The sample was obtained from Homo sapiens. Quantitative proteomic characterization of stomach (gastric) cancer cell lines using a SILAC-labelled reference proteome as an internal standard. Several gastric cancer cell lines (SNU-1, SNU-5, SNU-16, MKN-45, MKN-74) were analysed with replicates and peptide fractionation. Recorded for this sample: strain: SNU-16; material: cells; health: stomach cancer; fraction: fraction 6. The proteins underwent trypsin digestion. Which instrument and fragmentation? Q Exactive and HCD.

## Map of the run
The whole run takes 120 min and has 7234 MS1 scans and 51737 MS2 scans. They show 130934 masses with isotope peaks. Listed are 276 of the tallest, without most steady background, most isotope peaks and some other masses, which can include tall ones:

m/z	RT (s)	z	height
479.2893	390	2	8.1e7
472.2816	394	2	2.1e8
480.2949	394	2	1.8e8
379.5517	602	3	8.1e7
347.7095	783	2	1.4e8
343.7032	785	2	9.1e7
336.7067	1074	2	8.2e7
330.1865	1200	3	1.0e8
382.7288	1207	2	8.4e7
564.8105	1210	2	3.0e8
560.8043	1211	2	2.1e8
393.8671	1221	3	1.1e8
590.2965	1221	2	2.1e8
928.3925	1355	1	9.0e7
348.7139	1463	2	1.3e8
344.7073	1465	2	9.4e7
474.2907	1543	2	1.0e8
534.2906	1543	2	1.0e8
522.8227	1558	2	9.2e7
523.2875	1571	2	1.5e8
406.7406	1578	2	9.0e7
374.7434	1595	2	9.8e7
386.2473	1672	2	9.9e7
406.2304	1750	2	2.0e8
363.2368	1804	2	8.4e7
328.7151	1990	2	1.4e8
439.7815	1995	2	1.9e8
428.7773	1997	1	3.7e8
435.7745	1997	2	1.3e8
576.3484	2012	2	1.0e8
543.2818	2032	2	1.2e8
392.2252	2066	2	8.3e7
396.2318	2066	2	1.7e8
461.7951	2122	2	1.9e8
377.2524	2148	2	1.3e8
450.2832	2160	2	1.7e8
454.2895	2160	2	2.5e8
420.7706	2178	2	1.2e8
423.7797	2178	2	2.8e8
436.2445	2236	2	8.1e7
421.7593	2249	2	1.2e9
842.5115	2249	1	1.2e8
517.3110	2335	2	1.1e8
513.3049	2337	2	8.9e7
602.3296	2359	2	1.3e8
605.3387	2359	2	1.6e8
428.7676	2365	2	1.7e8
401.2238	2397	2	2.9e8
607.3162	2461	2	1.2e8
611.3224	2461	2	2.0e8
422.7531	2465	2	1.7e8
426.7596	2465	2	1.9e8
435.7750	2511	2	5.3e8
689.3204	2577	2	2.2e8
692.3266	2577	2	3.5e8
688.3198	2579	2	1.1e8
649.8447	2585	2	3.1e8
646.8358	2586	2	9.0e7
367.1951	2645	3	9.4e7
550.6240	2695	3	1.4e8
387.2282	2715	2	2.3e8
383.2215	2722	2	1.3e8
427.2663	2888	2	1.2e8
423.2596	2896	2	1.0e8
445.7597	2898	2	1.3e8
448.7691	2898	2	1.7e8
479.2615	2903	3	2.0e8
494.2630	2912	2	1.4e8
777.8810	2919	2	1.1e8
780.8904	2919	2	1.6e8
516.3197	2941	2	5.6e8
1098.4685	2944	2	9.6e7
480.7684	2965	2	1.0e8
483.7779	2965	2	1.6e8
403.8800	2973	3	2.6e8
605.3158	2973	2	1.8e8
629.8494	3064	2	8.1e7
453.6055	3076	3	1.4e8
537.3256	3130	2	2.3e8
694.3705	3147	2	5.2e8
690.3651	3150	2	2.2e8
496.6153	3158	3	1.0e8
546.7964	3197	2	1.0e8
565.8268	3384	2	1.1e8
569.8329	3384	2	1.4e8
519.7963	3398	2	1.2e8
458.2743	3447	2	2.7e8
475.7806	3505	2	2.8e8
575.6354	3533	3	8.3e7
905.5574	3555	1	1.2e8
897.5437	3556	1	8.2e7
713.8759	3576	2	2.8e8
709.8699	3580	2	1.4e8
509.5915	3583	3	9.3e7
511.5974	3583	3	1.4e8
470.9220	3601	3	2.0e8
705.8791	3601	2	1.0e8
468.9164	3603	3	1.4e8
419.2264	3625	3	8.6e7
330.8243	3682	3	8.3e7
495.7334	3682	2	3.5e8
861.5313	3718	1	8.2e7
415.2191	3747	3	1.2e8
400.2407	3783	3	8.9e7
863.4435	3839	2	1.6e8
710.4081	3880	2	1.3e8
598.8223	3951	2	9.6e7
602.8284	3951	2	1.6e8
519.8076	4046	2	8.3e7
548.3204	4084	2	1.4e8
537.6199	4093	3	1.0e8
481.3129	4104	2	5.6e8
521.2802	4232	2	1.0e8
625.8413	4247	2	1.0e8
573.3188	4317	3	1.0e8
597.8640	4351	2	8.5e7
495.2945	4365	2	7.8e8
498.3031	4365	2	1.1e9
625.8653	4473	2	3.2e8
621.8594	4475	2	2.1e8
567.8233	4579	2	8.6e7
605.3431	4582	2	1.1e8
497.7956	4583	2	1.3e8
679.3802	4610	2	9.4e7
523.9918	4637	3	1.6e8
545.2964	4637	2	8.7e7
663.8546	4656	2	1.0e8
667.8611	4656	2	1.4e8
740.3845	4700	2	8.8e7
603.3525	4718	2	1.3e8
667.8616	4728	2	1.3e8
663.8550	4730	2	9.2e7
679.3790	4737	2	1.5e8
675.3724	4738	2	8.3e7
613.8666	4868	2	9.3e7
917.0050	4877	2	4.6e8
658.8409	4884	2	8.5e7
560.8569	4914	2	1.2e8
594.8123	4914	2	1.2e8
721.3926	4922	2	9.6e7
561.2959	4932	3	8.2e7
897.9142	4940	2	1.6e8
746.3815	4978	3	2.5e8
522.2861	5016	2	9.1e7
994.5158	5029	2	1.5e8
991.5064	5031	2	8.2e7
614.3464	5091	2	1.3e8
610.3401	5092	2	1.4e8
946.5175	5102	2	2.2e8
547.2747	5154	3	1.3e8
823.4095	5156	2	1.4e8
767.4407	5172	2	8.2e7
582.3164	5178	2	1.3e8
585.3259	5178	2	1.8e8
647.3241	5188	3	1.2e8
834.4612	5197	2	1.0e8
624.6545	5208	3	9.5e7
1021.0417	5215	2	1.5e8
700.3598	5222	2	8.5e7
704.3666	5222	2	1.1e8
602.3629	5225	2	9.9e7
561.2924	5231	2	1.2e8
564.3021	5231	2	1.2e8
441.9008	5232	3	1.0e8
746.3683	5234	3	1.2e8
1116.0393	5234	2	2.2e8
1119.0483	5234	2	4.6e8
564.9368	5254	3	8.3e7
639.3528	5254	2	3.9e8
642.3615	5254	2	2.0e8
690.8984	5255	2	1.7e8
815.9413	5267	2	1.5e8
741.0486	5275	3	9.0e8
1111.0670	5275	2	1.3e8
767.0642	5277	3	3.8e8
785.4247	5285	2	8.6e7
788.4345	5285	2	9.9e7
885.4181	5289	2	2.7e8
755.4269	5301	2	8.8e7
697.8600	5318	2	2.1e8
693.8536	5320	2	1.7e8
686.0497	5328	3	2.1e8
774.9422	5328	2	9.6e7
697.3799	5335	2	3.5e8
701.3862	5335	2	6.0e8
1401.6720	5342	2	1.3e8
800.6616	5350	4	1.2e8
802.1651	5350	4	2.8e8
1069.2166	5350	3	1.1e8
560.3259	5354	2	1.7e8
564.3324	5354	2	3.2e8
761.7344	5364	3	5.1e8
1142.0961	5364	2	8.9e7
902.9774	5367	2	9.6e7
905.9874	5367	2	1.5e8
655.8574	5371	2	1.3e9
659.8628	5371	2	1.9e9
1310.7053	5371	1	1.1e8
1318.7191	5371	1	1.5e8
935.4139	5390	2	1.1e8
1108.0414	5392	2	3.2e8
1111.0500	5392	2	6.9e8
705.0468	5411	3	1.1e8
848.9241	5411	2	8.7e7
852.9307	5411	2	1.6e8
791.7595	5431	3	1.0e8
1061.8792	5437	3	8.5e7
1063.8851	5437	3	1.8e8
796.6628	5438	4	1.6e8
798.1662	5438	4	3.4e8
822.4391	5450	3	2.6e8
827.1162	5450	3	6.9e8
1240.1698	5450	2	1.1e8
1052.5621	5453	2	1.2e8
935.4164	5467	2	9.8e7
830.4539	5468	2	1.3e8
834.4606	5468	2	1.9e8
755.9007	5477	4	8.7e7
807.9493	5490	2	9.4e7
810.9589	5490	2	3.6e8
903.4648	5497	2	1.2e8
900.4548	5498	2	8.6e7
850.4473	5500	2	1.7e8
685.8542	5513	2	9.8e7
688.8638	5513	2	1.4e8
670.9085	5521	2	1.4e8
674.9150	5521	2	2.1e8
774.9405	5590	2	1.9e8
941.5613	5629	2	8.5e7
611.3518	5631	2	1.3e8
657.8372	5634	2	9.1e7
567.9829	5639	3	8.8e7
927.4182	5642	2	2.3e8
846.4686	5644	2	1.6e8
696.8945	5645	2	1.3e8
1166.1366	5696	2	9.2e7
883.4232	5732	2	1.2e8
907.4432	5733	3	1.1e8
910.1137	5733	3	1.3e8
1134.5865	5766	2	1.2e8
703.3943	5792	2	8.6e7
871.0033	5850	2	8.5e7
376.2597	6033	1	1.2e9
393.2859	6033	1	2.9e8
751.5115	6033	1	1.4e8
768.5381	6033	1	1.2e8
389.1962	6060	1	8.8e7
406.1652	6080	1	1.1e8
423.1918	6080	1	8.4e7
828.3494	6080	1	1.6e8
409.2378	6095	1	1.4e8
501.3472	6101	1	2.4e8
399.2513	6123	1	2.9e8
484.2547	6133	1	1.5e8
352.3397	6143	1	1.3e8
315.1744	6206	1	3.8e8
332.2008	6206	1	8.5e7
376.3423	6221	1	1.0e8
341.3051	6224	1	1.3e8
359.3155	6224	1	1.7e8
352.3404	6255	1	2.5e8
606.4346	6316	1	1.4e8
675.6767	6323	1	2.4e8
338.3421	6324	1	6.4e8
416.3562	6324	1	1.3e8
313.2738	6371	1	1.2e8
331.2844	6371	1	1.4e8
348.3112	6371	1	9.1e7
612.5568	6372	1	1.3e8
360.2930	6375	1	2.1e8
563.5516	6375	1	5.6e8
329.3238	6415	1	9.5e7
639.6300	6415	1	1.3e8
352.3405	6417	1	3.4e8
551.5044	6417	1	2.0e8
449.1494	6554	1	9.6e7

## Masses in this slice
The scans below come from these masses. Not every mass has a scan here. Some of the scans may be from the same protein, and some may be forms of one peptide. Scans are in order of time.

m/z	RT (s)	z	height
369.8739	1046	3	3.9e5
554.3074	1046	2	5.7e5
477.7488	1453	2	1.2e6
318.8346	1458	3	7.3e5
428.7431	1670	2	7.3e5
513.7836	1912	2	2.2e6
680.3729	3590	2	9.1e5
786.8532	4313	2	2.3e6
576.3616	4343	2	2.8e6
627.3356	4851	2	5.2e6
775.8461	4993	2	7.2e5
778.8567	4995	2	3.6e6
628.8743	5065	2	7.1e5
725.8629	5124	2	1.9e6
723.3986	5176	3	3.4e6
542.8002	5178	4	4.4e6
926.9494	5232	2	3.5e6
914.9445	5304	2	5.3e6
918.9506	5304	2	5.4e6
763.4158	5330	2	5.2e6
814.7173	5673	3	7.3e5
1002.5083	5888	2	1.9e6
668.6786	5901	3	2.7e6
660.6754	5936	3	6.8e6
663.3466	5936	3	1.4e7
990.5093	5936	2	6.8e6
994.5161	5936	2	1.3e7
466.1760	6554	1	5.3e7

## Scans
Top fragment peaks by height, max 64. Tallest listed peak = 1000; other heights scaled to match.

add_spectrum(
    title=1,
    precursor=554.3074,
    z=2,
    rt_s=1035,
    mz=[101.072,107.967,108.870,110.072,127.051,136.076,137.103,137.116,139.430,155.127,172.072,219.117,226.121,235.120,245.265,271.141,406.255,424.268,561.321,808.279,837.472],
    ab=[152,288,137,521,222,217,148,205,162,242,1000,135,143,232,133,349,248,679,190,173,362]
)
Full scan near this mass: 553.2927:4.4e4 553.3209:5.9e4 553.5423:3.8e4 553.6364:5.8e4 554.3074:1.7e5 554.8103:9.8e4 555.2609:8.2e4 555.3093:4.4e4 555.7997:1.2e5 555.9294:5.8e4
Ion assignments:
* 110.072 = immonium H
* 136.076 = immonium Y
* 137.116 = y1-H2O
* 155.127 = y1
* 172.072 = b2
* 235.120 = int(HP)
* 271.141 = b3
* 406.255 = y4-H2O
* 424.268 = y4
* 561.321 = y5
* 837.472 = y7
Peptide matches:
* GNVYIHPTAK[+8.0142] (prob. 0.99)

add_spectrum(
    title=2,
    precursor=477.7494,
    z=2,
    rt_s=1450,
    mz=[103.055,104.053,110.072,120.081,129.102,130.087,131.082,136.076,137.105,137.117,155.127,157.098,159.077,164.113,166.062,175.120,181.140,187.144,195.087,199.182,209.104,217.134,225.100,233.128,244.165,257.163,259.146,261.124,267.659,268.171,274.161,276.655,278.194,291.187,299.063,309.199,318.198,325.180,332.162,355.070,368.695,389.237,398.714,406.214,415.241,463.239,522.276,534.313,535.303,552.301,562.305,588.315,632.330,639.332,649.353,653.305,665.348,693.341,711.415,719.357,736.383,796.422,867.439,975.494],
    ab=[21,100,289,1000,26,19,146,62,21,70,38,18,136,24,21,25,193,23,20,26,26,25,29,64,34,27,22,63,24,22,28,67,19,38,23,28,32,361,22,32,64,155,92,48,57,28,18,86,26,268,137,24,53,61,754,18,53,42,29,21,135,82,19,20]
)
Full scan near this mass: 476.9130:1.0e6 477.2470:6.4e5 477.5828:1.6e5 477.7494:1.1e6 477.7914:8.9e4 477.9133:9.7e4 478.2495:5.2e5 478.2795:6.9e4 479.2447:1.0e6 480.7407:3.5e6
Ion assignments:
* 110.072 = immonium H
* 120.081 = immonium F
* 131.082 = a2
* 136.076 = immonium Y
* 159.077 = b2
* 164.113 = y1-NH3
* 181.140 = y1
* 209.104 = int(AH)
* 233.128 = int(PY-CO)
* 261.124 = int(PY)
* 276.655 = y4²⁺
* 318.198 = y2
* 325.180 = y5²⁺
* 332.162 = int(PYA)
* 389.237 = y3
* 398.714 = y6²⁺
* 552.301 = y4
* 632.330 = y5-NH3
* 649.353 = y5
* 796.422 = y6
Peptide matches:
* SAFPYAHR[+6.0201] (prob. 0.99)

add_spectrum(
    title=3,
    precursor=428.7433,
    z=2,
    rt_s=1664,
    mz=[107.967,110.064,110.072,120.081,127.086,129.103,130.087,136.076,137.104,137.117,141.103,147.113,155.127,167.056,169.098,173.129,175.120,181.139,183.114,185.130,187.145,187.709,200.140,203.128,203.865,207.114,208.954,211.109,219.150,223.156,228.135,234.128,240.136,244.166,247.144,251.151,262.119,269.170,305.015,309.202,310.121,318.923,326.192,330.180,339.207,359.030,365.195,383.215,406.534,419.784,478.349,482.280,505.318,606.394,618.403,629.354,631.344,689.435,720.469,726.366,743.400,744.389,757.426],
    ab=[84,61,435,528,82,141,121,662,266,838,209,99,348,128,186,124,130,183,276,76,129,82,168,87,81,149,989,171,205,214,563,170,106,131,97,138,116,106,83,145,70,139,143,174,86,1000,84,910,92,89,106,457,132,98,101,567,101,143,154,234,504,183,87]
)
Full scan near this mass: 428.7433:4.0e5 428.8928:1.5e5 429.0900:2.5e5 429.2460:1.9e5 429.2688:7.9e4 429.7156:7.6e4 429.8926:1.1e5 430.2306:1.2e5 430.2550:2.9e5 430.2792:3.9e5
Ion assignments:
* 120.081 = immonium F
* 137.117 = y1-H2O
* 155.127 = y1
* 200.140 = a2
* 211.109 = b2-NH3
* 228.135 = b2
* 269.170 = y2
* 326.192 = y3
* 383.215 = y4
* 482.280 = y5
* 629.354 = y6
* 726.366 = y7-NH3
* 743.400 = y7
Peptide matches:
* INFVGGNK[+8.0142] (prob. 0.99)

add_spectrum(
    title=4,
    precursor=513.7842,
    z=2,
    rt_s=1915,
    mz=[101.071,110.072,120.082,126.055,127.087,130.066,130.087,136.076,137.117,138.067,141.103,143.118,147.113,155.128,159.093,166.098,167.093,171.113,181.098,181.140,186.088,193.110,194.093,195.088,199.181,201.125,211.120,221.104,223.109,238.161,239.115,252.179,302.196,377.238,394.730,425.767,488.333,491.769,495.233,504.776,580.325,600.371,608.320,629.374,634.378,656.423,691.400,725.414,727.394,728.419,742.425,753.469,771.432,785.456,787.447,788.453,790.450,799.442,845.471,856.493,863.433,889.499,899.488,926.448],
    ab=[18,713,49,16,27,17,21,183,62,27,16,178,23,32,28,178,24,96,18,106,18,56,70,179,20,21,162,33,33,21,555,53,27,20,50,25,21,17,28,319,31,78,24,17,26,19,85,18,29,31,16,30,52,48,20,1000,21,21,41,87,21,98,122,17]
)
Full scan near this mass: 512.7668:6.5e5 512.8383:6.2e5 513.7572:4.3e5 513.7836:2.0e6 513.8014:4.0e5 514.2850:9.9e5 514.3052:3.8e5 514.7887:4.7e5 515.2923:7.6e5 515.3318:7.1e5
Ion assignments:
* 110.072 = immonium H
* 159.093 = immonium W
* 181.140 = y1
* 211.120 = a2
* 221.104 = b2-H2O
* 239.115 = b2
* 394.730 = y7²⁺
* 495.233 = int(PGGPW)
* 504.776 = parent-H2O²⁺
* 608.320 = int(PGGPWI)
* 634.378 = y5
* 691.400 = y6
* 771.432 = y7-NH3
* 788.453 = y7
* 889.499 = y8
Peptide matches:
* HTPGGPWIR[+6.0201] (prob. 0.99)

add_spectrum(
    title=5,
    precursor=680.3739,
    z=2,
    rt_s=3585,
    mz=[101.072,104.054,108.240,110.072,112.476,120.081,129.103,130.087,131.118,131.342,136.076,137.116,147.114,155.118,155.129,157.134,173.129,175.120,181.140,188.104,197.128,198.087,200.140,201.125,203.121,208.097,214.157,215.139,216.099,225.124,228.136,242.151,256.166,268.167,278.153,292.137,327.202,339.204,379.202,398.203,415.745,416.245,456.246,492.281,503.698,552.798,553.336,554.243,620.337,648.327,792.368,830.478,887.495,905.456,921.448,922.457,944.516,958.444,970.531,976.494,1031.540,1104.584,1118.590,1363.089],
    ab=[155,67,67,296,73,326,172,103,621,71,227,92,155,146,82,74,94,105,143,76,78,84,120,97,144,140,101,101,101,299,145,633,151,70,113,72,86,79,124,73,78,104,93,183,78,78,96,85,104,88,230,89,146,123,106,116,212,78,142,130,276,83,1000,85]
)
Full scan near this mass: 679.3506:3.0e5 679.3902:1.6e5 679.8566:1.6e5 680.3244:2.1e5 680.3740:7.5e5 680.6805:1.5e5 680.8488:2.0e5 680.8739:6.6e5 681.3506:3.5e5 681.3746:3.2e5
Ion assignments:
* 101.072 = immonium Q
* 104.054 = immonium M
* 129.103 = y1-H2O
* 130.087 = y1-NH3
* 147.114 = y1
* 214.157 = a2
* 225.124 = b2-NH3
* 242.151 = b2
* 268.167 = int(GPL)
* 278.153 = y2
* 339.204 = int(PLQ)
* 379.202 = y3
* 398.203 = b4-H2O
* 415.745 = y7²⁺
* 492.281 = y4
* 553.336 = int(PLQIT)
* 620.337 = y5
* 830.478 = y7
* 887.495 = y8
* 944.516 = y9
* 1031.540 = y10
* 1118.590 = y11
Peptide matches:
* IQSSGGPLQITMK (prob. 0.99)

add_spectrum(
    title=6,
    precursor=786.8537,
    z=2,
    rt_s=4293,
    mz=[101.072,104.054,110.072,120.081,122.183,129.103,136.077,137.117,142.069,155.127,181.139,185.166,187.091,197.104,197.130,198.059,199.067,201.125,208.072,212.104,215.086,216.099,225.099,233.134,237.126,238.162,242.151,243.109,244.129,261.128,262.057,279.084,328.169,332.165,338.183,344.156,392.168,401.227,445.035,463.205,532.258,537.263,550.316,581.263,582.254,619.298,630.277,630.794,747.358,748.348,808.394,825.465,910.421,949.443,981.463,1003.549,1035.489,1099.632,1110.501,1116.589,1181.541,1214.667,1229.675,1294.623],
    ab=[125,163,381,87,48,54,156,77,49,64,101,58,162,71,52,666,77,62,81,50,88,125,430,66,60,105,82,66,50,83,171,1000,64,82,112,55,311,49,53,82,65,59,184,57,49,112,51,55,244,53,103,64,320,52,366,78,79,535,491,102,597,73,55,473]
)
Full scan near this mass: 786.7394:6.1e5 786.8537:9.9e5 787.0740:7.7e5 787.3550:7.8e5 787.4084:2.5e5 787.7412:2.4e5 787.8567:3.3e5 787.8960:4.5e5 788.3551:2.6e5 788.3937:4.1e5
Ion assignments:
* 101.072 = immonium Q
* 104.054 = immonium M
* 136.077 = immonium Y
* 181.139 = y1
* 215.086 = b2-CH4SO
* 216.099 = int(QS)
* 233.134 = int(M[+15.9949]I-CO)
* 238.162 = y2
* 261.128 = int(M[+15.9949]I)
* 279.084 = b2
* 328.169 = b3-CH4SO
* 332.165 = int(M[+15.9949]IA)
* 392.168 = b3
* 401.227 = y3
* 463.205 = b4
* 619.298 = y5
* 747.358 = y6
* 910.421 = y7
* 981.463 = y8
* 1110.501 = y9
* 1181.541 = y10
* 1294.623 = y11
Peptide matches:
* MM[+15.9949]IAEAYQSMYGR[+6.0201] (prob. 0.85)
* M[+15.9949]MIAEAYQSMYGR[+6.0201] (prob. 0.10)
Positional isomers that this scan does not fully resolve.

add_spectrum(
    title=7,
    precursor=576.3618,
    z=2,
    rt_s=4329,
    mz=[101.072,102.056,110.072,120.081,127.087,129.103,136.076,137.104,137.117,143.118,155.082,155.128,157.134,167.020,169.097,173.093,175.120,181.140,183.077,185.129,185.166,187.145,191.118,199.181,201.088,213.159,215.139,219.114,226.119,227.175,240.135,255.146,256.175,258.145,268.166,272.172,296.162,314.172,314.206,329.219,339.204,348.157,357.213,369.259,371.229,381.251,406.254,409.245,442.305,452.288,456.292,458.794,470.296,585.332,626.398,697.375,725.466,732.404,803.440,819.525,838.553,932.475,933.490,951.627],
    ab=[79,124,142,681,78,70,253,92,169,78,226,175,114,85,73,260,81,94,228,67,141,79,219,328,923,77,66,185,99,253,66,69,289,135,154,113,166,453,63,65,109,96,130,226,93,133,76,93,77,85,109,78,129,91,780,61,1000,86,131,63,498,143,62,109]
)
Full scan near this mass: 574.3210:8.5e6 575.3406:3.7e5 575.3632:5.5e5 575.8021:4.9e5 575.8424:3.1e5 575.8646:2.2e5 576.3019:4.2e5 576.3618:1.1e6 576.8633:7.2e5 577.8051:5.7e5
Ion assignments:
* 102.056 = a1
* 137.117 = y1-H2O
* 155.128 = y1
* 157.134 = int(AI-CO)
* 173.093 = a2
* 183.077 = b2-H2O
* 185.129 = int(AI)
* 185.166 = int(IV-CO)
* 187.145 = int(IT-CO)
* 199.181 = int(II-CO)
* 201.088 = b2
* 213.159 = int(IV)
* 215.139 = int(IT)
* 227.175 = int(II)
* 240.135 = int(GSI-H2O)
* 256.175 = y2
* 258.145 = int(GSI)
* 296.162 = b3-H2O
* 314.172 = b3
* 314.206 = int(SII)
* 357.213 = int(IVGS)
* 369.259 = y3
* 371.229 = int(GSII)
* 409.245 = b4-H2O
* 626.398 = y6
* 725.466 = y7
* 838.553 = y8
* 951.627 = y9
Peptide matches:
* EAIIVGSIITK[+8.0142] (prob. 0.99)

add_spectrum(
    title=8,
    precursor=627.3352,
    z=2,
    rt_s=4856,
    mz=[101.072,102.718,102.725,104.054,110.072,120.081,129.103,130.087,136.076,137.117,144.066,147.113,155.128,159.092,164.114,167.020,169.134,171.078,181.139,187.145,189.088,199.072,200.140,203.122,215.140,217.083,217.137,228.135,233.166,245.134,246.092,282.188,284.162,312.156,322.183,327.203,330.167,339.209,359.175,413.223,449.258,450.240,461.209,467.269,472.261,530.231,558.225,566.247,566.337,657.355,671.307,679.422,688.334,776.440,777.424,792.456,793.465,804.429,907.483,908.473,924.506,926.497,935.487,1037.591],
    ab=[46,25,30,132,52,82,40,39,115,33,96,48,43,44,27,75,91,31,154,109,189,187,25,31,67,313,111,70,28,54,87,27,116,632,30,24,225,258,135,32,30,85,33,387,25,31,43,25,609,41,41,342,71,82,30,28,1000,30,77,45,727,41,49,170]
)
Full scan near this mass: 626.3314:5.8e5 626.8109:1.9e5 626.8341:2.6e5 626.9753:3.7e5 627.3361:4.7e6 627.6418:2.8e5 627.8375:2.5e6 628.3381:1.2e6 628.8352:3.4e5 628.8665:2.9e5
Ion assignments:
* 101.072 = immonium Q
* 104.054 = immonium M
* 164.114 = y1-NH3
* 181.139 = y1
* 187.145 = int(TL-CO)
* 189.088 = a2
* 199.072 = b2-H2O
* 200.140 = int(NL-CO)
* 215.140 = int(TL)
* 217.083 = b2
* 217.137 = int(LM-CO)
* 228.135 = int(NL)
* 245.134 = int(LM)
* 246.092 = int(MN)
* 282.188 = y2
* 312.156 = b3-H2O
* 322.183 = y3-NH3
* 327.203 = int(NLV)
* 330.167 = b3
* 339.209 = y3
* 359.175 = int(LMN)
* 449.258 = y4-H2O
* 450.240 = y4-NH3
* 461.209 = b4
* 467.269 = y4
* 472.261 = int(LMNL)
* 558.225 = b5-NH3
* 566.337 = y5
* 671.307 = b6-NH3
* 679.422 = y6
* 688.334 = b6
* 776.440 = y7-NH3
* 793.465 = y7
* 907.483 = y8-NH3
* 924.506 = y8
* 1037.591 = y9
Peptide matches:
* DTLMNLVQGTR[+6.0201] (prob. 0.99)

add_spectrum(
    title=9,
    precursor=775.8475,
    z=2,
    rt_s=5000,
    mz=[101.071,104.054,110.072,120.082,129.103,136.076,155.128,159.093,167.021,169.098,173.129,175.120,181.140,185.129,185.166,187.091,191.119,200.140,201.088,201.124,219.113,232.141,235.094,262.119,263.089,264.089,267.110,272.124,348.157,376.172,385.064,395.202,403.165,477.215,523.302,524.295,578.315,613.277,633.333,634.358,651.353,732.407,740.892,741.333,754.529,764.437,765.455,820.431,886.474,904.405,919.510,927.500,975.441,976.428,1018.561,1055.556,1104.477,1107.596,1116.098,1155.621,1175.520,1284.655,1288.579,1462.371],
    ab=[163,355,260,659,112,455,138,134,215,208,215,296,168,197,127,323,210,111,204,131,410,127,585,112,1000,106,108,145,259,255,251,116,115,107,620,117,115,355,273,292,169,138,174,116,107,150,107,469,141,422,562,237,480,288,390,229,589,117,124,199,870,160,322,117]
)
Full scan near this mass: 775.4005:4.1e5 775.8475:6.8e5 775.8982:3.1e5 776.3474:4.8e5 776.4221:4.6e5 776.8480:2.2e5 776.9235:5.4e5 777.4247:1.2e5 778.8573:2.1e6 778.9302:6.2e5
Ion assignments:
* 101.071 = immonium Q
* 104.054 = immonium M
* 136.076 = immonium Y
* 175.120 = y1
* 232.141 = y2
* 235.094 = a2
* 263.089 = b2
* 272.124 = int(AEA)
* 376.172 = b3
* 395.202 = y3
* 613.277 = y5
* 741.333 = y6
* 904.405 = y7
* 975.441 = y8
* 1104.477 = y9
* 1175.520 = y10
* 1288.579 = y11
Peptide matches:
* MMIAEAYQSMYGR (prob. 0.99)
Likely co-fragmented peptide: APVEHVVADAGAFLR/2 at m/z 776.42, with b2 169.098, b6 633.333, b7 732.407, y8 820.431, y11 1155.621

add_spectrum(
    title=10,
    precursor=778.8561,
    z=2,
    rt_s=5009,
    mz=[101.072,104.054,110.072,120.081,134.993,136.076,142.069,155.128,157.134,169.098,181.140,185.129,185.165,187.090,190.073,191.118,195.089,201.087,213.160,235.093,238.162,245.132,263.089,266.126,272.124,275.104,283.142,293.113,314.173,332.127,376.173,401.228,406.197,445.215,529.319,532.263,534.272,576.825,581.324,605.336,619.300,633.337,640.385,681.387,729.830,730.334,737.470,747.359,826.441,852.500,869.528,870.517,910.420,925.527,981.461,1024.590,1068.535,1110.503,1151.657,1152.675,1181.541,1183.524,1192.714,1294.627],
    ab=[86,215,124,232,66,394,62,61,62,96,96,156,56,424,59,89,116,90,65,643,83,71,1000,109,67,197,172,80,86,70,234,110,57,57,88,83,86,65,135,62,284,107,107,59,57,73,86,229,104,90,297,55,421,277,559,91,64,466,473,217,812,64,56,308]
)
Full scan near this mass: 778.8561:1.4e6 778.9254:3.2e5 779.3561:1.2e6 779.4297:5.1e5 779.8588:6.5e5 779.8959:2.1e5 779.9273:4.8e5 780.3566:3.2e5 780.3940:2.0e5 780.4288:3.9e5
Against scan 9, this peptide measures about 6.02 Da heavier. The peaks in common include that scan's b2 and b3. Moved by the same mass: that scan's y1 to 181.140, y2 to 238.162, y3 to 401.228, y5 to 619.300, y6 to 747.359.
Ion assignments:
* 101.072 = immonium Q
* 104.054 = immonium M
* 136.076 = immonium Y
* 157.134 = int(IA-CO)
* 181.140 = y1
* 185.129 = int(IA)
* 201.087 = int(AE)
* 235.093 = a2
* 238.162 = y2
* 245.132 = int(MI)
* 263.089 = b2
* 272.124 = int(AEA)
* 314.173 = int(IAE)
* 376.173 = b3
* 401.228 = y3
* 445.215 = int(MIAE)
* 532.263 = y4
* 619.300 = y5
* 730.334 = y6-NH3
* 747.359 = y6
* 910.420 = y7
* 981.461 = y8
* 1110.503 = y9
* 1181.541 = y10
* 1294.627 = y11
Peptide matches:
* MMIAEAYQSMYGR[+6.0201] (prob. 0.99)

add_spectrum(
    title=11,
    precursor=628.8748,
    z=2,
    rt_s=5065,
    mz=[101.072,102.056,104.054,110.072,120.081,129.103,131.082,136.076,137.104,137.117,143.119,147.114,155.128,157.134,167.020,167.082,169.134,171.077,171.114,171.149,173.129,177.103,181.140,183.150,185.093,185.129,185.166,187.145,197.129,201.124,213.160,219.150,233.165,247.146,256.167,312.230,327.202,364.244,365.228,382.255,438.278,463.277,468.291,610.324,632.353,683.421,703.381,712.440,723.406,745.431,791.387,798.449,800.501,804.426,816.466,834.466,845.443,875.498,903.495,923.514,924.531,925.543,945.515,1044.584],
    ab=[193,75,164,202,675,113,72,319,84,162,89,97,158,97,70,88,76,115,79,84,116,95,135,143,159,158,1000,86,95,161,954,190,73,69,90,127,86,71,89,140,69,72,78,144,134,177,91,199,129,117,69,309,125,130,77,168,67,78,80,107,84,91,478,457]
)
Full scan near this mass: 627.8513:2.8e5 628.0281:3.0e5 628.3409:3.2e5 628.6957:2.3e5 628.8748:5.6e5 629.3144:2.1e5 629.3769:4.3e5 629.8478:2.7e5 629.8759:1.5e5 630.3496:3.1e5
Ion assignments:
* 101.072 = immonium Q
* 120.081 = immonium F
* 137.117 = y1-H2O
* 155.128 = y1
* 173.129 = int(SL-CO)
* 185.166 = a2
* 201.124 = int(SL)
* 213.160 = b2
* 219.150 = int(VF-CO)
* 247.146 = int(VF)
* 312.230 = b3
* 364.244 = y3-H2O
* 365.228 = y3-NH3
* 382.255 = y3
* 683.421 = y6
* 798.449 = y7
* 875.498 = b8
* 945.515 = y8
* 1044.584 = y9
Peptide matches:
* LVVFDTSLQVK[+8.0142] (prob. 0.99)

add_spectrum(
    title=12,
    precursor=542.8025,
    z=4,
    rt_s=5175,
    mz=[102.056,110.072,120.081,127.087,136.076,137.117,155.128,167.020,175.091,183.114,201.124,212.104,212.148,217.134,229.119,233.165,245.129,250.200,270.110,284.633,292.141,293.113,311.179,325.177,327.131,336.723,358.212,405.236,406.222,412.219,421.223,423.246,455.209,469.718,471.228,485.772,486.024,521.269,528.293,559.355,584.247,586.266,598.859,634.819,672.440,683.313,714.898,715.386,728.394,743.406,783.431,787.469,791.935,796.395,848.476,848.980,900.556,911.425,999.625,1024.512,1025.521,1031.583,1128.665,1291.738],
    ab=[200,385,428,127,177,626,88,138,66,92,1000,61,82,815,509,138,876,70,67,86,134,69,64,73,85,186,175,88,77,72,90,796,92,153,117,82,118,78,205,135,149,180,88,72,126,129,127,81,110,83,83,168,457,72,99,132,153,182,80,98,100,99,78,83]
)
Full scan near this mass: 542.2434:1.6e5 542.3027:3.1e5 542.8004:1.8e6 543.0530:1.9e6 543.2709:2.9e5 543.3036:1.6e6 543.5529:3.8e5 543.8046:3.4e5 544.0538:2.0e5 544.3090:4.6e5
Ion assignments:
* 102.056 = immonium E
* 110.072 = immonium H
* 120.081 = immonium F
* 136.076 = immonium Y
* 137.117 = y1-H2O
* 155.128 = y1
* 201.124 = a2
* 212.104 = int(PN)
* 212.148 = y2
* 217.134 = int(PF-CO)
* 229.119 = b2
* 245.129 = int(PF)
* 250.200 = int(LK[+8.0142])
* 292.141 = int(PGH)
* 293.113 = int(YE)
* 336.723 = y6²⁺
* 358.212 = int(PFL)
* 405.236 = y4-H2O
* 406.222 = y4-NH3
* 423.246 = y4
* 455.209 = int(PGHY)
* 485.772 = y17⁴⁺
* 486.024 = y17⁴⁺+i
* 528.293 = y14³⁺
* 559.355 = y5
* 584.247 = int(PGHYE)
* 634.819 = b11²⁺
* 672.440 = y6
* 683.313 = int(PGHYEV)
* 714.898 = y12²⁺
* 743.406 = y13²⁺
* 783.431 = y14-NH3²⁺
* 787.469 = y7
* 791.935 = y14²⁺
* 848.476 = y15²⁺
* 848.980 = y15²⁺+i
* 900.556 = y8
* 999.625 = y9
* 1128.665 = y10
* 1291.738 = y11
Peptide matches:
* VEPFLPGHYEVLDLK[+8.0142]PNGK[+8.0142] (prob. 0.99)

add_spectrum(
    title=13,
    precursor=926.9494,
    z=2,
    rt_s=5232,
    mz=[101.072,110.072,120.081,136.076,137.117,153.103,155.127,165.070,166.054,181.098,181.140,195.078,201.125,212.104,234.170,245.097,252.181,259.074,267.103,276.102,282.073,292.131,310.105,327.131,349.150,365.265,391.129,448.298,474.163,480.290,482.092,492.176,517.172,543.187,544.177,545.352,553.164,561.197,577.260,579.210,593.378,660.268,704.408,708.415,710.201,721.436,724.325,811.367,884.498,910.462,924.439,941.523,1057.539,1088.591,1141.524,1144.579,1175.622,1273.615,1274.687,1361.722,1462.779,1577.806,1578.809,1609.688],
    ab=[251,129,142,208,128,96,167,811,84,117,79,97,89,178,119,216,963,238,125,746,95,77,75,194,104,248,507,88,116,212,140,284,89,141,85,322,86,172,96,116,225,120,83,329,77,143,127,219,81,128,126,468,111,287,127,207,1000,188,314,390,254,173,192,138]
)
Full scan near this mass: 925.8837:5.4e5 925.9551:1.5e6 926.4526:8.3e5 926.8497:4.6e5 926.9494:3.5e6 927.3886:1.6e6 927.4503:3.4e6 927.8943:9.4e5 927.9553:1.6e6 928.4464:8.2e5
Ion assignments:
* 101.072 = immonium Q
* 120.081 = immonium F
* 136.076 = immonium Y
* 137.117 = y1-H2O
* 155.127 = y1
* 212.104 = b2-CH4SO
* 234.170 = y2-H2O
* 252.181 = y2
* 259.074 = b2-NH3
* 276.102 = b2
* 292.131 = int(YQ)
* 327.131 = b3-CH4SO
* 349.150 = int(GYQ)
* 365.265 = y3
* 391.129 = b3
* 474.163 = b4-H2O
* 480.290 = y4
* 492.176 = b4
* 561.197 = b5-H2O
* 579.210 = b5
* 593.378 = y5
* 660.268 = b6-H2O
* 704.408 = y6-NH3
* 721.436 = y6
* 884.498 = y7
* 941.523 = y8
* 1088.591 = y9
* 1175.622 = y10
* 1274.687 = y11
* 1361.722 = y12
* 1462.779 = y13
* 1577.806 = y14
* 1578.809 = y14+i
Peptide matches:
* M[+15.9949]QDTSVSFGYQLDLPK[+8.0142] (prob. 0.99)

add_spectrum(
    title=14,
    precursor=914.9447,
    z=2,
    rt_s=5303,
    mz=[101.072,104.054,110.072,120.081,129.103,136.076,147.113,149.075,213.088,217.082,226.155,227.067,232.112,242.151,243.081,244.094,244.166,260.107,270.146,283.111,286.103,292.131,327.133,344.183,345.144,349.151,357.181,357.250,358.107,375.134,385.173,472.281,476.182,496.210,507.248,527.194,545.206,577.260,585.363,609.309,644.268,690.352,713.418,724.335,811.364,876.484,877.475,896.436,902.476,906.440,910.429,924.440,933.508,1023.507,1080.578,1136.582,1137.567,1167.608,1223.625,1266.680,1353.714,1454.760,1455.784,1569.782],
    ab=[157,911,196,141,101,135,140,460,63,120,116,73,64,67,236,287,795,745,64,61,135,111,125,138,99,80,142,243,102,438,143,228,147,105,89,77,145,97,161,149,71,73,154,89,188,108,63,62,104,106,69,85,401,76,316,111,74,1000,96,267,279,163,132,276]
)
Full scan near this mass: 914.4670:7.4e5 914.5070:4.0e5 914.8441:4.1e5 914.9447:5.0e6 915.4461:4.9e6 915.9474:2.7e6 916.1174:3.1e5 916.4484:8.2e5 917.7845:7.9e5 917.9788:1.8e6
Ion assignments:
* 101.072 = immonium Q
* 104.054 = immonium M
* 120.081 = immonium F
* 129.103 = y1-H2O
* 136.076 = immonium Y
* 147.113 = y1
* 217.082 = int(DT)
* 226.155 = y2-H2O
* 232.112 = a2
* 242.151 = int(QL)
* 243.081 = b2-NH3
* 244.094 = int(QD)
* 244.166 = y2
* 260.107 = b2
* 292.131 = int(YQ)
* 327.133 = int(QDT-H2O)
* 345.144 = int(QDT)
* 349.151 = int(GYQ)
* 357.250 = y3
* 358.107 = b3-NH3
* 375.134 = b3
* 472.281 = y4
* 476.182 = b4
* 545.206 = b5-H2O
* 585.363 = y5
* 644.268 = b6-H2O
* 713.418 = y6
* 876.484 = y7
* 906.440 = parent-NH3²⁺
* 933.508 = y8
* 1080.578 = y9
* 1167.608 = y10
* 1266.680 = y11
* 1353.714 = y12
* 1454.760 = y13
* 1569.782 = y14
Peptide matches:
* MQDTSVSFGYQLDLPK (prob. 0.99)

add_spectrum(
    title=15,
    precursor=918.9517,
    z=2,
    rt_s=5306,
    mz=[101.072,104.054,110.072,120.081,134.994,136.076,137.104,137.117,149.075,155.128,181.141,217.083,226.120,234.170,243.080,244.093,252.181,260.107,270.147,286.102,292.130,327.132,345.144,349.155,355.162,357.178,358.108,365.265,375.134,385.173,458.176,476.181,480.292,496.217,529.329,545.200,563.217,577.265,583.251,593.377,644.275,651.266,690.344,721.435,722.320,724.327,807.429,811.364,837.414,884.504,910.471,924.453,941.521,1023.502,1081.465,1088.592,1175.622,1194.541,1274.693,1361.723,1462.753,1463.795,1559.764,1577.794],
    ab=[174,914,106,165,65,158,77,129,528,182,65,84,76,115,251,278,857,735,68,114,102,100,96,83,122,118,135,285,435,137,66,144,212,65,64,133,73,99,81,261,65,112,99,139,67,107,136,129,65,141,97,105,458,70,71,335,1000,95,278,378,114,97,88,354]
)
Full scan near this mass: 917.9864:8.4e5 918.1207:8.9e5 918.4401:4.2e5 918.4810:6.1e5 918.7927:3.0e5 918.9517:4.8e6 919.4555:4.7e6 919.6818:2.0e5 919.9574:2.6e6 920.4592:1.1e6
Compared with scan 14, this peptide measures about 8.01 Da heavier. Shared peaks include scan 14's b2, b3 and b4. Moved by the same mass: that scan's y1 to 155.128, y2 to 252.181, y3 to 365.265, y4 to 480.292, y5 to 593.377.
Ion assignments:
* 101.072 = immonium Q
* 104.054 = immonium M
* 120.081 = immonium F
* 136.076 = immonium Y
* 137.117 = y1-H2O
* 155.128 = y1
* 217.083 = int(DT)
* 234.170 = y2-H2O
* 243.080 = b2-NH3
* 244.093 = int(QD)
* 252.181 = y2
* 260.107 = b2
* 292.130 = int(YQ)
* 327.132 = int(QDT-H2O)
* 345.144 = int(QDT)
* 349.155 = int(GYQ)
* 357.178 = int(QLD)
* 358.108 = b3-NH3
* 365.265 = y3
* 375.134 = b3
* 458.176 = b4-H2O
* 476.181 = b4
* 480.292 = y4
* 496.217 = int(FGYQ)
* 545.200 = b5-H2O
* 563.217 = b5
* 593.377 = y5
* 644.275 = b6-H2O
* 721.435 = y6
* 884.504 = y7
* 941.521 = y8
* 1088.592 = y9
* 1175.622 = y10
* 1274.693 = y11
* 1361.723 = y12
* 1577.794 = y14
Peptide matches:
* MQDTSVSFGYQLDLPK[+8.0142] (prob. 0.99)

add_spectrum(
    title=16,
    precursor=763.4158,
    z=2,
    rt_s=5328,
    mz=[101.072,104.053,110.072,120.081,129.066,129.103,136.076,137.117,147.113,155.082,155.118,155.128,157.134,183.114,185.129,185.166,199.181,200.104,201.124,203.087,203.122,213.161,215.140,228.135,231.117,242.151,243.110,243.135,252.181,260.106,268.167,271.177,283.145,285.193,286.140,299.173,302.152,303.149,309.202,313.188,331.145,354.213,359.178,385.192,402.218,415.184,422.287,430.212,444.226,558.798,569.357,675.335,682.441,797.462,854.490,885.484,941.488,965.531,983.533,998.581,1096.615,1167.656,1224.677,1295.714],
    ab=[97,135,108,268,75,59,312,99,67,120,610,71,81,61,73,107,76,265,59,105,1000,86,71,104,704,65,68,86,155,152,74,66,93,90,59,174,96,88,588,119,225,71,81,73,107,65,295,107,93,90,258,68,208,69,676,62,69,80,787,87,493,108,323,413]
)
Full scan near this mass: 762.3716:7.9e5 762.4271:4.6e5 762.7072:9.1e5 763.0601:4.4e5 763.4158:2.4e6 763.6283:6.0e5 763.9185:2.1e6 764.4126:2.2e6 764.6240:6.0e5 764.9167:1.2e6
Ion assignments:
* 101.072 = int(AG-CO)
* 104.053 = immonium M
* 120.081 = immonium F
* 129.066 = int(AG)
* 137.117 = y1-H2O
* 155.082 = int(GP)
* 155.128 = y1
* 157.134 = int(AL-CO)
* 185.129 = int(AL)
* 200.104 = int(AGA)
* 203.087 = int(MA)
* 203.122 = a2
* 215.140 = int(LE-CO)
* 231.117 = b2
* 242.151 = int(GAL)
* 243.135 = int(LE)
* 252.181 = y2
* 260.106 = int(MAG)
* 268.167 = int(IGP)
* 286.140 = int(GDL)
* 302.152 = b3
* 309.202 = y3
* 313.188 = int(AGAL)
* 331.145 = int(MAGA)
* 359.178 = b4
* 402.218 = a5
* 415.184 = int(LEGD)
* 422.287 = y4
* 430.212 = b5
* 569.357 = y5
* 682.441 = y6
* 797.462 = y7
* 854.490 = y8
* 965.531 = y9-H2O
* 983.533 = y9
* 1096.615 = y10
* 1167.656 = y11
* 1224.677 = y12
* 1295.714 = y13
Peptide matches:
* VMAGALEGDLFIGPK[+8.0142] (prob. 0.50)
* VMAGALEGDIFIGPK[+8.0142] (prob. 0.50)
The sequence fits with Ile and with Leu.

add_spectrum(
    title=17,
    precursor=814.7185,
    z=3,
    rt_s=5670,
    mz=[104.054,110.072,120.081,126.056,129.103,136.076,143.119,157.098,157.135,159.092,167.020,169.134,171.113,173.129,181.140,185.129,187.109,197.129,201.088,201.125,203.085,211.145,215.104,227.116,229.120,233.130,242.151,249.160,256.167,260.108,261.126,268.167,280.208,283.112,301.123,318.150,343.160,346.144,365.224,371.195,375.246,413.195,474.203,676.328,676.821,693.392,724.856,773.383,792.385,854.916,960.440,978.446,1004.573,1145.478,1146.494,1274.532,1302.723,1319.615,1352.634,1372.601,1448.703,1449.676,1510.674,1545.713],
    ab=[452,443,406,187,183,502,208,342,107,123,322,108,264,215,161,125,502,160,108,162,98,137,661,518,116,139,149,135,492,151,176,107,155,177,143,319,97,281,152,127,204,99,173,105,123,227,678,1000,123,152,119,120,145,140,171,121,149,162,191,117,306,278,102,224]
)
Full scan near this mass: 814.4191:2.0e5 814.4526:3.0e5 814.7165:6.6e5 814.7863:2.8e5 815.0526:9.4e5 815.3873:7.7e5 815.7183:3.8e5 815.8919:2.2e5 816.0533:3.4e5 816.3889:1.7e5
Ion assignments:
* 104.054 = immonium M
* 110.072 = immonium H
* 136.076 = immonium Y
* 143.119 = int(GL-CO)
* 159.092 = immonium W
* 171.113 = int(GL)
* 187.109 = a2
* 203.085 = int(MA)
* 211.145 = int(PL)
* 215.104 = b2
* 227.116 = y2
* 242.151 = int(AGL)
* 260.108 = int(MAG)
* 261.126 = int(LM[+15.9949])
* 318.150 = a3
* 346.144 = b3
* 413.195 = y3
* 474.203 = b5
* 676.328 = y11²⁺
* 724.856 = y12²⁺
* 773.383 = y13²⁺
* 792.385 = y6
* 854.916 = y14²⁺
* 960.440 = y8-H2O
* 978.446 = y8
* 1448.703 = y12
Peptide matches:
* DVMAGLM[+15.9949]YPPPLYDAHELWHA (prob. 0.99)

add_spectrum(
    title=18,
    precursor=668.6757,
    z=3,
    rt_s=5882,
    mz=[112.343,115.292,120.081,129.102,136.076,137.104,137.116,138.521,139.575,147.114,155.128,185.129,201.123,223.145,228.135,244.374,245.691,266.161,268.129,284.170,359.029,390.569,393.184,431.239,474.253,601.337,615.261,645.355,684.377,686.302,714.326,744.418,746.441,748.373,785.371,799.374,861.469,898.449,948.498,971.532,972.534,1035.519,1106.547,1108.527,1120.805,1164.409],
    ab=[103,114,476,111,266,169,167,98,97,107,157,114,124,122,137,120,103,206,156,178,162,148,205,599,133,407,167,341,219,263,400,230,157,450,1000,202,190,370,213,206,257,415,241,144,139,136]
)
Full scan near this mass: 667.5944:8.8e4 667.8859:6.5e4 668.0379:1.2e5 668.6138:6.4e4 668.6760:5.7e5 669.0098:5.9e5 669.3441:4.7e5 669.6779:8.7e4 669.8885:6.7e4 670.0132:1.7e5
Ion assignments:
* 120.081 = immonium F
* 137.116 = y1-H2O
* 155.128 = y1
* 185.129 = int(AL)
* 201.123 = int(SL)
* 266.161 = y2-H2O
* 284.170 = y2
* 431.239 = y3
* 601.337 = y5
* 615.261 = int(PSTEAE)
* 684.377 = y6-CH4SO
* 714.326 = b7
* 748.373 = y6
* 785.371 = b8
* 861.469 = y7
* 898.449 = b9
* 948.498 = y8
* 971.532 = y9-CH4SO
* 1035.519 = y9
* 1106.547 = y10
Peptide matches:
* VPSTEAEALASSLM[+15.9949]GLFEK[+8.0142] (prob. 0.99)

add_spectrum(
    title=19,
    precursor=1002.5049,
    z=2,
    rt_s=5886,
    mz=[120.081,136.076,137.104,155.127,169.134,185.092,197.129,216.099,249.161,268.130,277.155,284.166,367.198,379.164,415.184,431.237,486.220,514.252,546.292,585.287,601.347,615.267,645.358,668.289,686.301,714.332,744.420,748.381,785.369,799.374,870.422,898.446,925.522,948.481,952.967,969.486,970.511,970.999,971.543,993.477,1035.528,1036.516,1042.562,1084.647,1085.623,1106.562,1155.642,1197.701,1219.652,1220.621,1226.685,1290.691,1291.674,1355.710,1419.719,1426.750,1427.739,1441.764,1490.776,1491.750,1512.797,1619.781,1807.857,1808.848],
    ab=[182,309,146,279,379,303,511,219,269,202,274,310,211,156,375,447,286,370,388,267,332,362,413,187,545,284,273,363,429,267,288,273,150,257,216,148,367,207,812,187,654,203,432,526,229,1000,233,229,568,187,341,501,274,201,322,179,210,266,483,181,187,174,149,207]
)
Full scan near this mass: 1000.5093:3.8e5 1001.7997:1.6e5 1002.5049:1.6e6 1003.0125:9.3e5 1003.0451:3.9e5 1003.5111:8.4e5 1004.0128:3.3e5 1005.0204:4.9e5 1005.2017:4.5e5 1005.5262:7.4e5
The same neutral mass as scan 18, at another charge and at about the same time. Shared peaks include scan 18's y1, y2, y3, y5, y6, y8, y9 and y10.
Ion assignments:
* 120.081 = immonium F
* 155.127 = y1
* 169.134 = a2
* 185.092 = int(PS)
* 197.129 = b2
* 284.166 = y2
* 367.198 = b4-H2O
* 415.184 = int(PSTE)
* 431.237 = y3
* 486.220 = int(PSTEA)
* 514.252 = b5
* 585.287 = b6
* 601.347 = y5
* 714.332 = b7
* 748.381 = y6
* 785.369 = b8
* 898.446 = b9
* 948.481 = y8
* 952.967 = y18²⁺
* 969.486 = b10
* 970.511 = parent-CH4SO²⁺
* 1035.528 = y9
* 1042.562 = y10-CH4SO
* 1106.562 = y10
* 1219.652 = y11
* 1226.685 = y12-CH4SO
* 1290.691 = y12
* 1419.719 = y13
* 1490.776 = y14
* 1619.781 = y15
* 1807.857 = y17
* 1808.848 = y17+i
Peptide matches:
* VPSTEAEALASSLM[+15.9949]GLFEK[+8.0142] (prob. 0.90)

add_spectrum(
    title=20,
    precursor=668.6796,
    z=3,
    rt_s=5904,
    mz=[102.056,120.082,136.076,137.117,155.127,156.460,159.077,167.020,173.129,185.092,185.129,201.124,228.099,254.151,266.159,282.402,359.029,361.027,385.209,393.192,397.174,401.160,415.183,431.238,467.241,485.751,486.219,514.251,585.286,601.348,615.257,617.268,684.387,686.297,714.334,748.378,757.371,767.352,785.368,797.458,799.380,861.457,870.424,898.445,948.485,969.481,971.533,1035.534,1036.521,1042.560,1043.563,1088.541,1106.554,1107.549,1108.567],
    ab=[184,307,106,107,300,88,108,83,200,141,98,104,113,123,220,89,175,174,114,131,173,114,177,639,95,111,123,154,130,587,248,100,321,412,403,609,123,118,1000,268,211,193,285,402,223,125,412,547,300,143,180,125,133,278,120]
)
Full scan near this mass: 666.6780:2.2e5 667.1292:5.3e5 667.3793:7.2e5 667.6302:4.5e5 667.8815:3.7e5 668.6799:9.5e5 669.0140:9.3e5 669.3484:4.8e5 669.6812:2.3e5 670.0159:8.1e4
The same precursor as scan 18 and at about the same time. Shared peaks include scan 18's y1, y3, y5, y6, y7, y8, y9 and y10.
Ion assignments:
* 102.056 = immonium E
* 120.082 = immonium F
* 137.117 = y1-H2O
* 155.127 = y1
* 159.077 = int(AS)
* 173.129 = int(SL-CO)
* 185.092 = int(PS)
* 185.129 = int(AL)
* 201.124 = int(SL)
* 266.159 = y2-H2O
* 385.209 = b4
* 415.183 = int(PSTE)
* 431.238 = y3
* 486.219 = int(PSTEA)
* 514.251 = b5
* 585.286 = b6
* 601.348 = y5
* 714.334 = b7
* 748.378 = y6
* 757.371 = a8
* 767.352 = b8-H2O
* 785.368 = b8
* 861.457 = y7
* 898.445 = b9
* 948.485 = y8
* 969.481 = b10
* 971.533 = y9-CH4SO
* 1035.534 = y9
* 1042.560 = y10-CH4SO
* 1043.563 = y10-CH4SO+i
* 1088.541 = y10-H2O
* 1106.554 = y10
Peptide matches:
* VPSTEAEALASSLM[+15.9949]GLFEK[+8.0142] (prob. 0.98)

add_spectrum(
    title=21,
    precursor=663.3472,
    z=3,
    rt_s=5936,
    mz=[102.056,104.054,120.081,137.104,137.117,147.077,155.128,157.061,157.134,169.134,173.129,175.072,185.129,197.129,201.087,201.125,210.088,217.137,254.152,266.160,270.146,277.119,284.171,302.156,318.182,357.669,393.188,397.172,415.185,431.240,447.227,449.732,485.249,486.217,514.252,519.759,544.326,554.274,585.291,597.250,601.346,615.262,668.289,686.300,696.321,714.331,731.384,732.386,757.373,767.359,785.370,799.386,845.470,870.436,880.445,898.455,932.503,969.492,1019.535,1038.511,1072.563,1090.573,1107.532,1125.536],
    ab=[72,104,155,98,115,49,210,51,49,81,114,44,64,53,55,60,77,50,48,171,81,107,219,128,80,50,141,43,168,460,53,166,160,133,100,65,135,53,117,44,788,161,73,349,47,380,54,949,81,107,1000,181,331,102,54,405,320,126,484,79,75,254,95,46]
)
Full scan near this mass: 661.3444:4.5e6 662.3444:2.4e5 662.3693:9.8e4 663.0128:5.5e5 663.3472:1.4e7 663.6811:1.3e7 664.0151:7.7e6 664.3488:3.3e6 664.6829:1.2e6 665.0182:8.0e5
Against scan 19, this peptide measures about 15.98 Da lighter. Shared peaks include scan 19's b7, b8, b9, b10, y1, y2, y3 and y5. Shifted by that mass: that scan's y8 to 932.503, y9 to 1019.535, y10 to 1090.573.
Ion assignments:
* 102.056 = immonium E
* 104.054 = immonium M
* 120.081 = immonium F
* 137.117 = y1-H2O
* 147.077 = int(SS-CO)
* 155.128 = y1
* 157.061 = int(SS-H2O)
* 157.134 = int(AL-CO)
* 169.134 = a2
* 173.129 = int(SL-CO)
* 175.072 = int(SS)
* 185.129 = int(AL)
* 197.129 = b2
* 201.087 = int(EA)
* 201.125 = int(SL)
* 266.160 = y2-H2O
* 277.119 = int(FE)
* 284.171 = y2
* 302.156 = int(LMG)
* 318.182 = int(GLF)
* 415.185 = int(PSTE)
* 431.240 = y3
* 447.227 = int(GLFE)
* 514.252 = b5
* 544.326 = y4
* 585.291 = b6
* 601.346 = y5
* 615.262 = int(PSTEAE)
* 696.321 = b7-H2O
* 714.331 = b7
* 732.386 = y6
* 757.373 = a8
* 767.359 = b8-H2O
* 785.370 = b8
* 845.470 = y7
* 880.445 = b9-H2O
* 898.455 = b9
* 932.503 = y8
* 969.492 = b10
* 1019.535 = y9
* 1038.511 = b11-H2O
* 1072.563 = y10-H2O
* 1090.573 = y10
* 1125.536 = b12-H2O
Peptide matches:
* VPSTEAEALASSLMGLFEK[+8.0142] (prob. 0.95)
* PVSTEAEALASSLMGLFEK[+8.0142] (prob. 0.05)
These differ by one swap of neighbours.

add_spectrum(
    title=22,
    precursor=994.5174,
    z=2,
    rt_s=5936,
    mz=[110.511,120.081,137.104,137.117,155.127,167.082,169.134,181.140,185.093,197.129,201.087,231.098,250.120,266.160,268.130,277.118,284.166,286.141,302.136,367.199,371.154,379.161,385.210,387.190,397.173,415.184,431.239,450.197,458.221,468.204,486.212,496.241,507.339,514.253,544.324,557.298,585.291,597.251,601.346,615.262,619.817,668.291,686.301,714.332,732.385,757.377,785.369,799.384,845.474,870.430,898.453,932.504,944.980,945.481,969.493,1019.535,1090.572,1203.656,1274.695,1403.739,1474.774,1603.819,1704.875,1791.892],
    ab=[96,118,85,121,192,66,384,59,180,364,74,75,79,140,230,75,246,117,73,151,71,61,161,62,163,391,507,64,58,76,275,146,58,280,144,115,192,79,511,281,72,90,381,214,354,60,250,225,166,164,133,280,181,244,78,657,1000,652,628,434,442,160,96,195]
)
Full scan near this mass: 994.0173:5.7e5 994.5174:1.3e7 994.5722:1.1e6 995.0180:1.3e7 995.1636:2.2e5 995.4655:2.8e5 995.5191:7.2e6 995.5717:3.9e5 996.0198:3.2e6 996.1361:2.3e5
Same neutral mass as scan 21, at another charge and at about the same time. The peaks in common include scan 21's y3, y4, y5, y6, y7, y8, y9 and y10.
Ion assignments:
* 120.081 = immonium F
* 137.117 = y1-H2O
* 155.127 = y1
* 167.082 = int(PS-H2O)
* 169.134 = a2
* 185.093 = int(PS)
* 197.129 = b2
* 201.087 = int(EA)
* 231.098 = int(TE)
* 266.160 = y2-H2O
* 268.130 = int(PST-H2O)
* 277.118 = int(FE)
* 286.141 = int(PST)
* 302.136 = int(TEA)
* 367.199 = b4-H2O
* 385.210 = b4
* 415.184 = int(PSTE)
* 431.239 = y3
* 496.241 = b5-H2O
* 514.253 = b5
* 544.324 = y4
* 557.298 = a6
* 585.291 = b6
* 601.346 = y5
* 615.262 = int(PSTEAE)
* 714.332 = b7
* 732.385 = y6
* 757.377 = a8
* 785.369 = b8
* 845.474 = y7
* 898.453 = b9
* 932.504 = y8
* 944.980 = y18²⁺
* 945.481 = y18²⁺+i
* 969.493 = b10
* 1019.535 = y9
* 1090.572 = y10
* 1203.656 = y11
* 1274.695 = y12
* 1403.739 = y13
* 1474.774 = y14
* 1603.819 = y15
* 1791.892 = y17
Peptide matches:
* VPSTEAEALASSLMGLFEK[+8.0142] (prob. 0.99)

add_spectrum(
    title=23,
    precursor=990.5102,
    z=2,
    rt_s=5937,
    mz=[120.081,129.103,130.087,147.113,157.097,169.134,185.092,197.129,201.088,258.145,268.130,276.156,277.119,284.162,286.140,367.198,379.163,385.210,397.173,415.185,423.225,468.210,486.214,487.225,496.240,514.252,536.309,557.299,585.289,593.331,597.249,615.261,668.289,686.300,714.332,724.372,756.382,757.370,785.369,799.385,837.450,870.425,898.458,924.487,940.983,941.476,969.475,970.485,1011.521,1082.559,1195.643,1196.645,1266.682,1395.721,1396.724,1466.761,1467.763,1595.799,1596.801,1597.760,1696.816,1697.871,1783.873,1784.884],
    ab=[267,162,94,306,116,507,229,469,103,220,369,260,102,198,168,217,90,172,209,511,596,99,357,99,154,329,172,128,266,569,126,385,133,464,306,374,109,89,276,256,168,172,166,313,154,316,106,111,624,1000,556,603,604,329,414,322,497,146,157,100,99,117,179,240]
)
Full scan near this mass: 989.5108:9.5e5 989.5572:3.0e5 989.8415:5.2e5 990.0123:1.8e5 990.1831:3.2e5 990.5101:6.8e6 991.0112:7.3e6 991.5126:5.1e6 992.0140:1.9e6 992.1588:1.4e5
Relative to scan 21, the neutral mass is about 8.01 Da lighter. Recurring here: scan 21's b2, b5, b6, b7, b8 and b9. Shifted by that mass: scan 21's y1 to 147.113, y2 to 276.156, y3 to 423.225, y4 to 536.309, y5 to 593.331.
Ion assignments:
* 120.081 = immonium F
* 129.103 = y1-H2O
* 130.087 = y1-NH3
* 147.113 = y1
* 157.097 = int(PS-CO)
* 169.134 = a2
* 185.092 = int(PS)
* 197.129 = b2
* 201.088 = int(EA)
* 258.145 = y2-H2O
* 268.130 = int(PST-H2O)
* 276.156 = y2
* 277.119 = int(FE)
* 284.162 = b3
* 286.140 = int(PST)
* 367.198 = b4-H2O
* 385.210 = b4
* 415.185 = int(PSTE)
* 423.225 = y3
* 496.240 = b5-H2O
* 514.252 = b5
* 536.309 = y4
* 557.299 = a6
* 585.289 = b6
* 593.331 = y5
* 615.261 = int(PSTEAE)
* 714.332 = b7
* 724.372 = y6
* 757.370 = a8
* 785.369 = b8
* 837.450 = y7
* 898.458 = b9
* 924.487 = y8
* 1011.521 = y9
* 1082.559 = y10
* 1195.643 = y11
* 1196.645 = y11+i
* 1266.682 = y12
* 1395.721 = y13
* 1396.724 = y13+i
* 1466.761 = y14
* 1467.763 = y14+i
* 1595.799 = y15
* 1596.801 = y15+i
* 1783.873 = y17
* 1784.884 = y17+i
Peptide matches:
* VPSTEAEALASSLMGLFEK (prob. 0.99)

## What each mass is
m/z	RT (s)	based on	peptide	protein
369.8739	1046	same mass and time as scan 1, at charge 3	GNVYIHPTAK[+8.0142]	GMPPA
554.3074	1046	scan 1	GNVYIHPTAK[+8.0142]	GMPPA
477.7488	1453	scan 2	SAFPYAHR[+6.0201]	PPCS
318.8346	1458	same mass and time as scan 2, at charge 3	SAFPYAHR[+6.0201]	PPCS
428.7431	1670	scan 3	INFVGGNK[+8.0142]	ZFR
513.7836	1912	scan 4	HTPGGPWIR[+6.0201]	GMPPA
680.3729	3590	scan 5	IQSSGGPLQITMK	PPCS
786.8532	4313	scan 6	MM[+15.9949]IAEAYQSMYGR[+6.0201] (site uncertain)	ANXA10
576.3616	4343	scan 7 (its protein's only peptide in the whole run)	EAIIVGSIITK[+8.0142]	BYSL (rests on one peptide)
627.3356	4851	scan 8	DTLMNLVQGTR[+6.0201]	ANXA10
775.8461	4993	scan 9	MMIAEAYQSMYGR	ANXA10
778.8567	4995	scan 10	MMIAEAYQSMYGR[+6.0201]	ANXA10
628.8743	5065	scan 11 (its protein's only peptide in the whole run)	LVVFDTSLQVK[+8.0142]	PRKAG1 (rests on one peptide)
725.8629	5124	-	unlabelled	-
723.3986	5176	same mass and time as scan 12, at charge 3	VEPFLPGHYEVLDLK[+8.0142]PNGK[+8.0142]	ASNS
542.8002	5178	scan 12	VEPFLPGHYEVLDLK[+8.0142]PNGK[+8.0142]	ASNS
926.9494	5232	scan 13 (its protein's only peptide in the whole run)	M[+15.9949]QDTSVSFGYQLDLPK[+8.0142]	TOMM40 (rests on one peptide)
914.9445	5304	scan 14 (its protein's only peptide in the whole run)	MQDTSVSFGYQLDLPK	TOMM40 (rests on one peptide)
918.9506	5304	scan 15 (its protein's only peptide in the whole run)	MQDTSVSFGYQLDLPK[+8.0142]	TOMM40 (rests on one peptide)
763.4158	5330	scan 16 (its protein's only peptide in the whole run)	VMAGALEGDLFIGPK[+8.0142] (I or L uncertain)	ACTR1A (or a close relative) (rests on one peptide)
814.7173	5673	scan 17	DVMAGLM[+15.9949]YPPPLYDAHELWHA	ANXA10
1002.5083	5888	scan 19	VPSTEAEALASSLM[+15.9949]GLFEK[+8.0142]	GDI2
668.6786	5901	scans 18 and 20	VPSTEAEALASSLM[+15.9949]GLFEK[+8.0142]	GDI2
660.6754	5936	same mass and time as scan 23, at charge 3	VPSTEAEALASSLMGLFEK	GDI2
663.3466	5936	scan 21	VPSTEAEALASSLMGLFEK[+8.0142]	GDI2
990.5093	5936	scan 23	VPSTEAEALASSLMGLFEK	GDI2
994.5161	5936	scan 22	VPSTEAEALASSLMGLFEK[+8.0142]	GDI2
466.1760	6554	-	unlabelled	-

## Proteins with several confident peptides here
- Scans 1 and 4: 2 peptides of Mannose-1-phosphate guanylyltransferase regulatory subunit alpha (GMPPA, Q96IJ6). These scans cover residues 276-294 of its 420 residues.
- Scans 2 and 5: 2 peptides of Phosphopantothenate--cysteine ligase (PPCS, Q9HAB8). These scans cover residues 88-95 and 196-208 of its 311 residues.
- Scans 6, 8, 9, 10 and 17: 3 peptides of Annexin A10 (ANXA10, Q9UJ72). These scans cover residues 53-65, 81-101 and 153-163 of its 324 residues.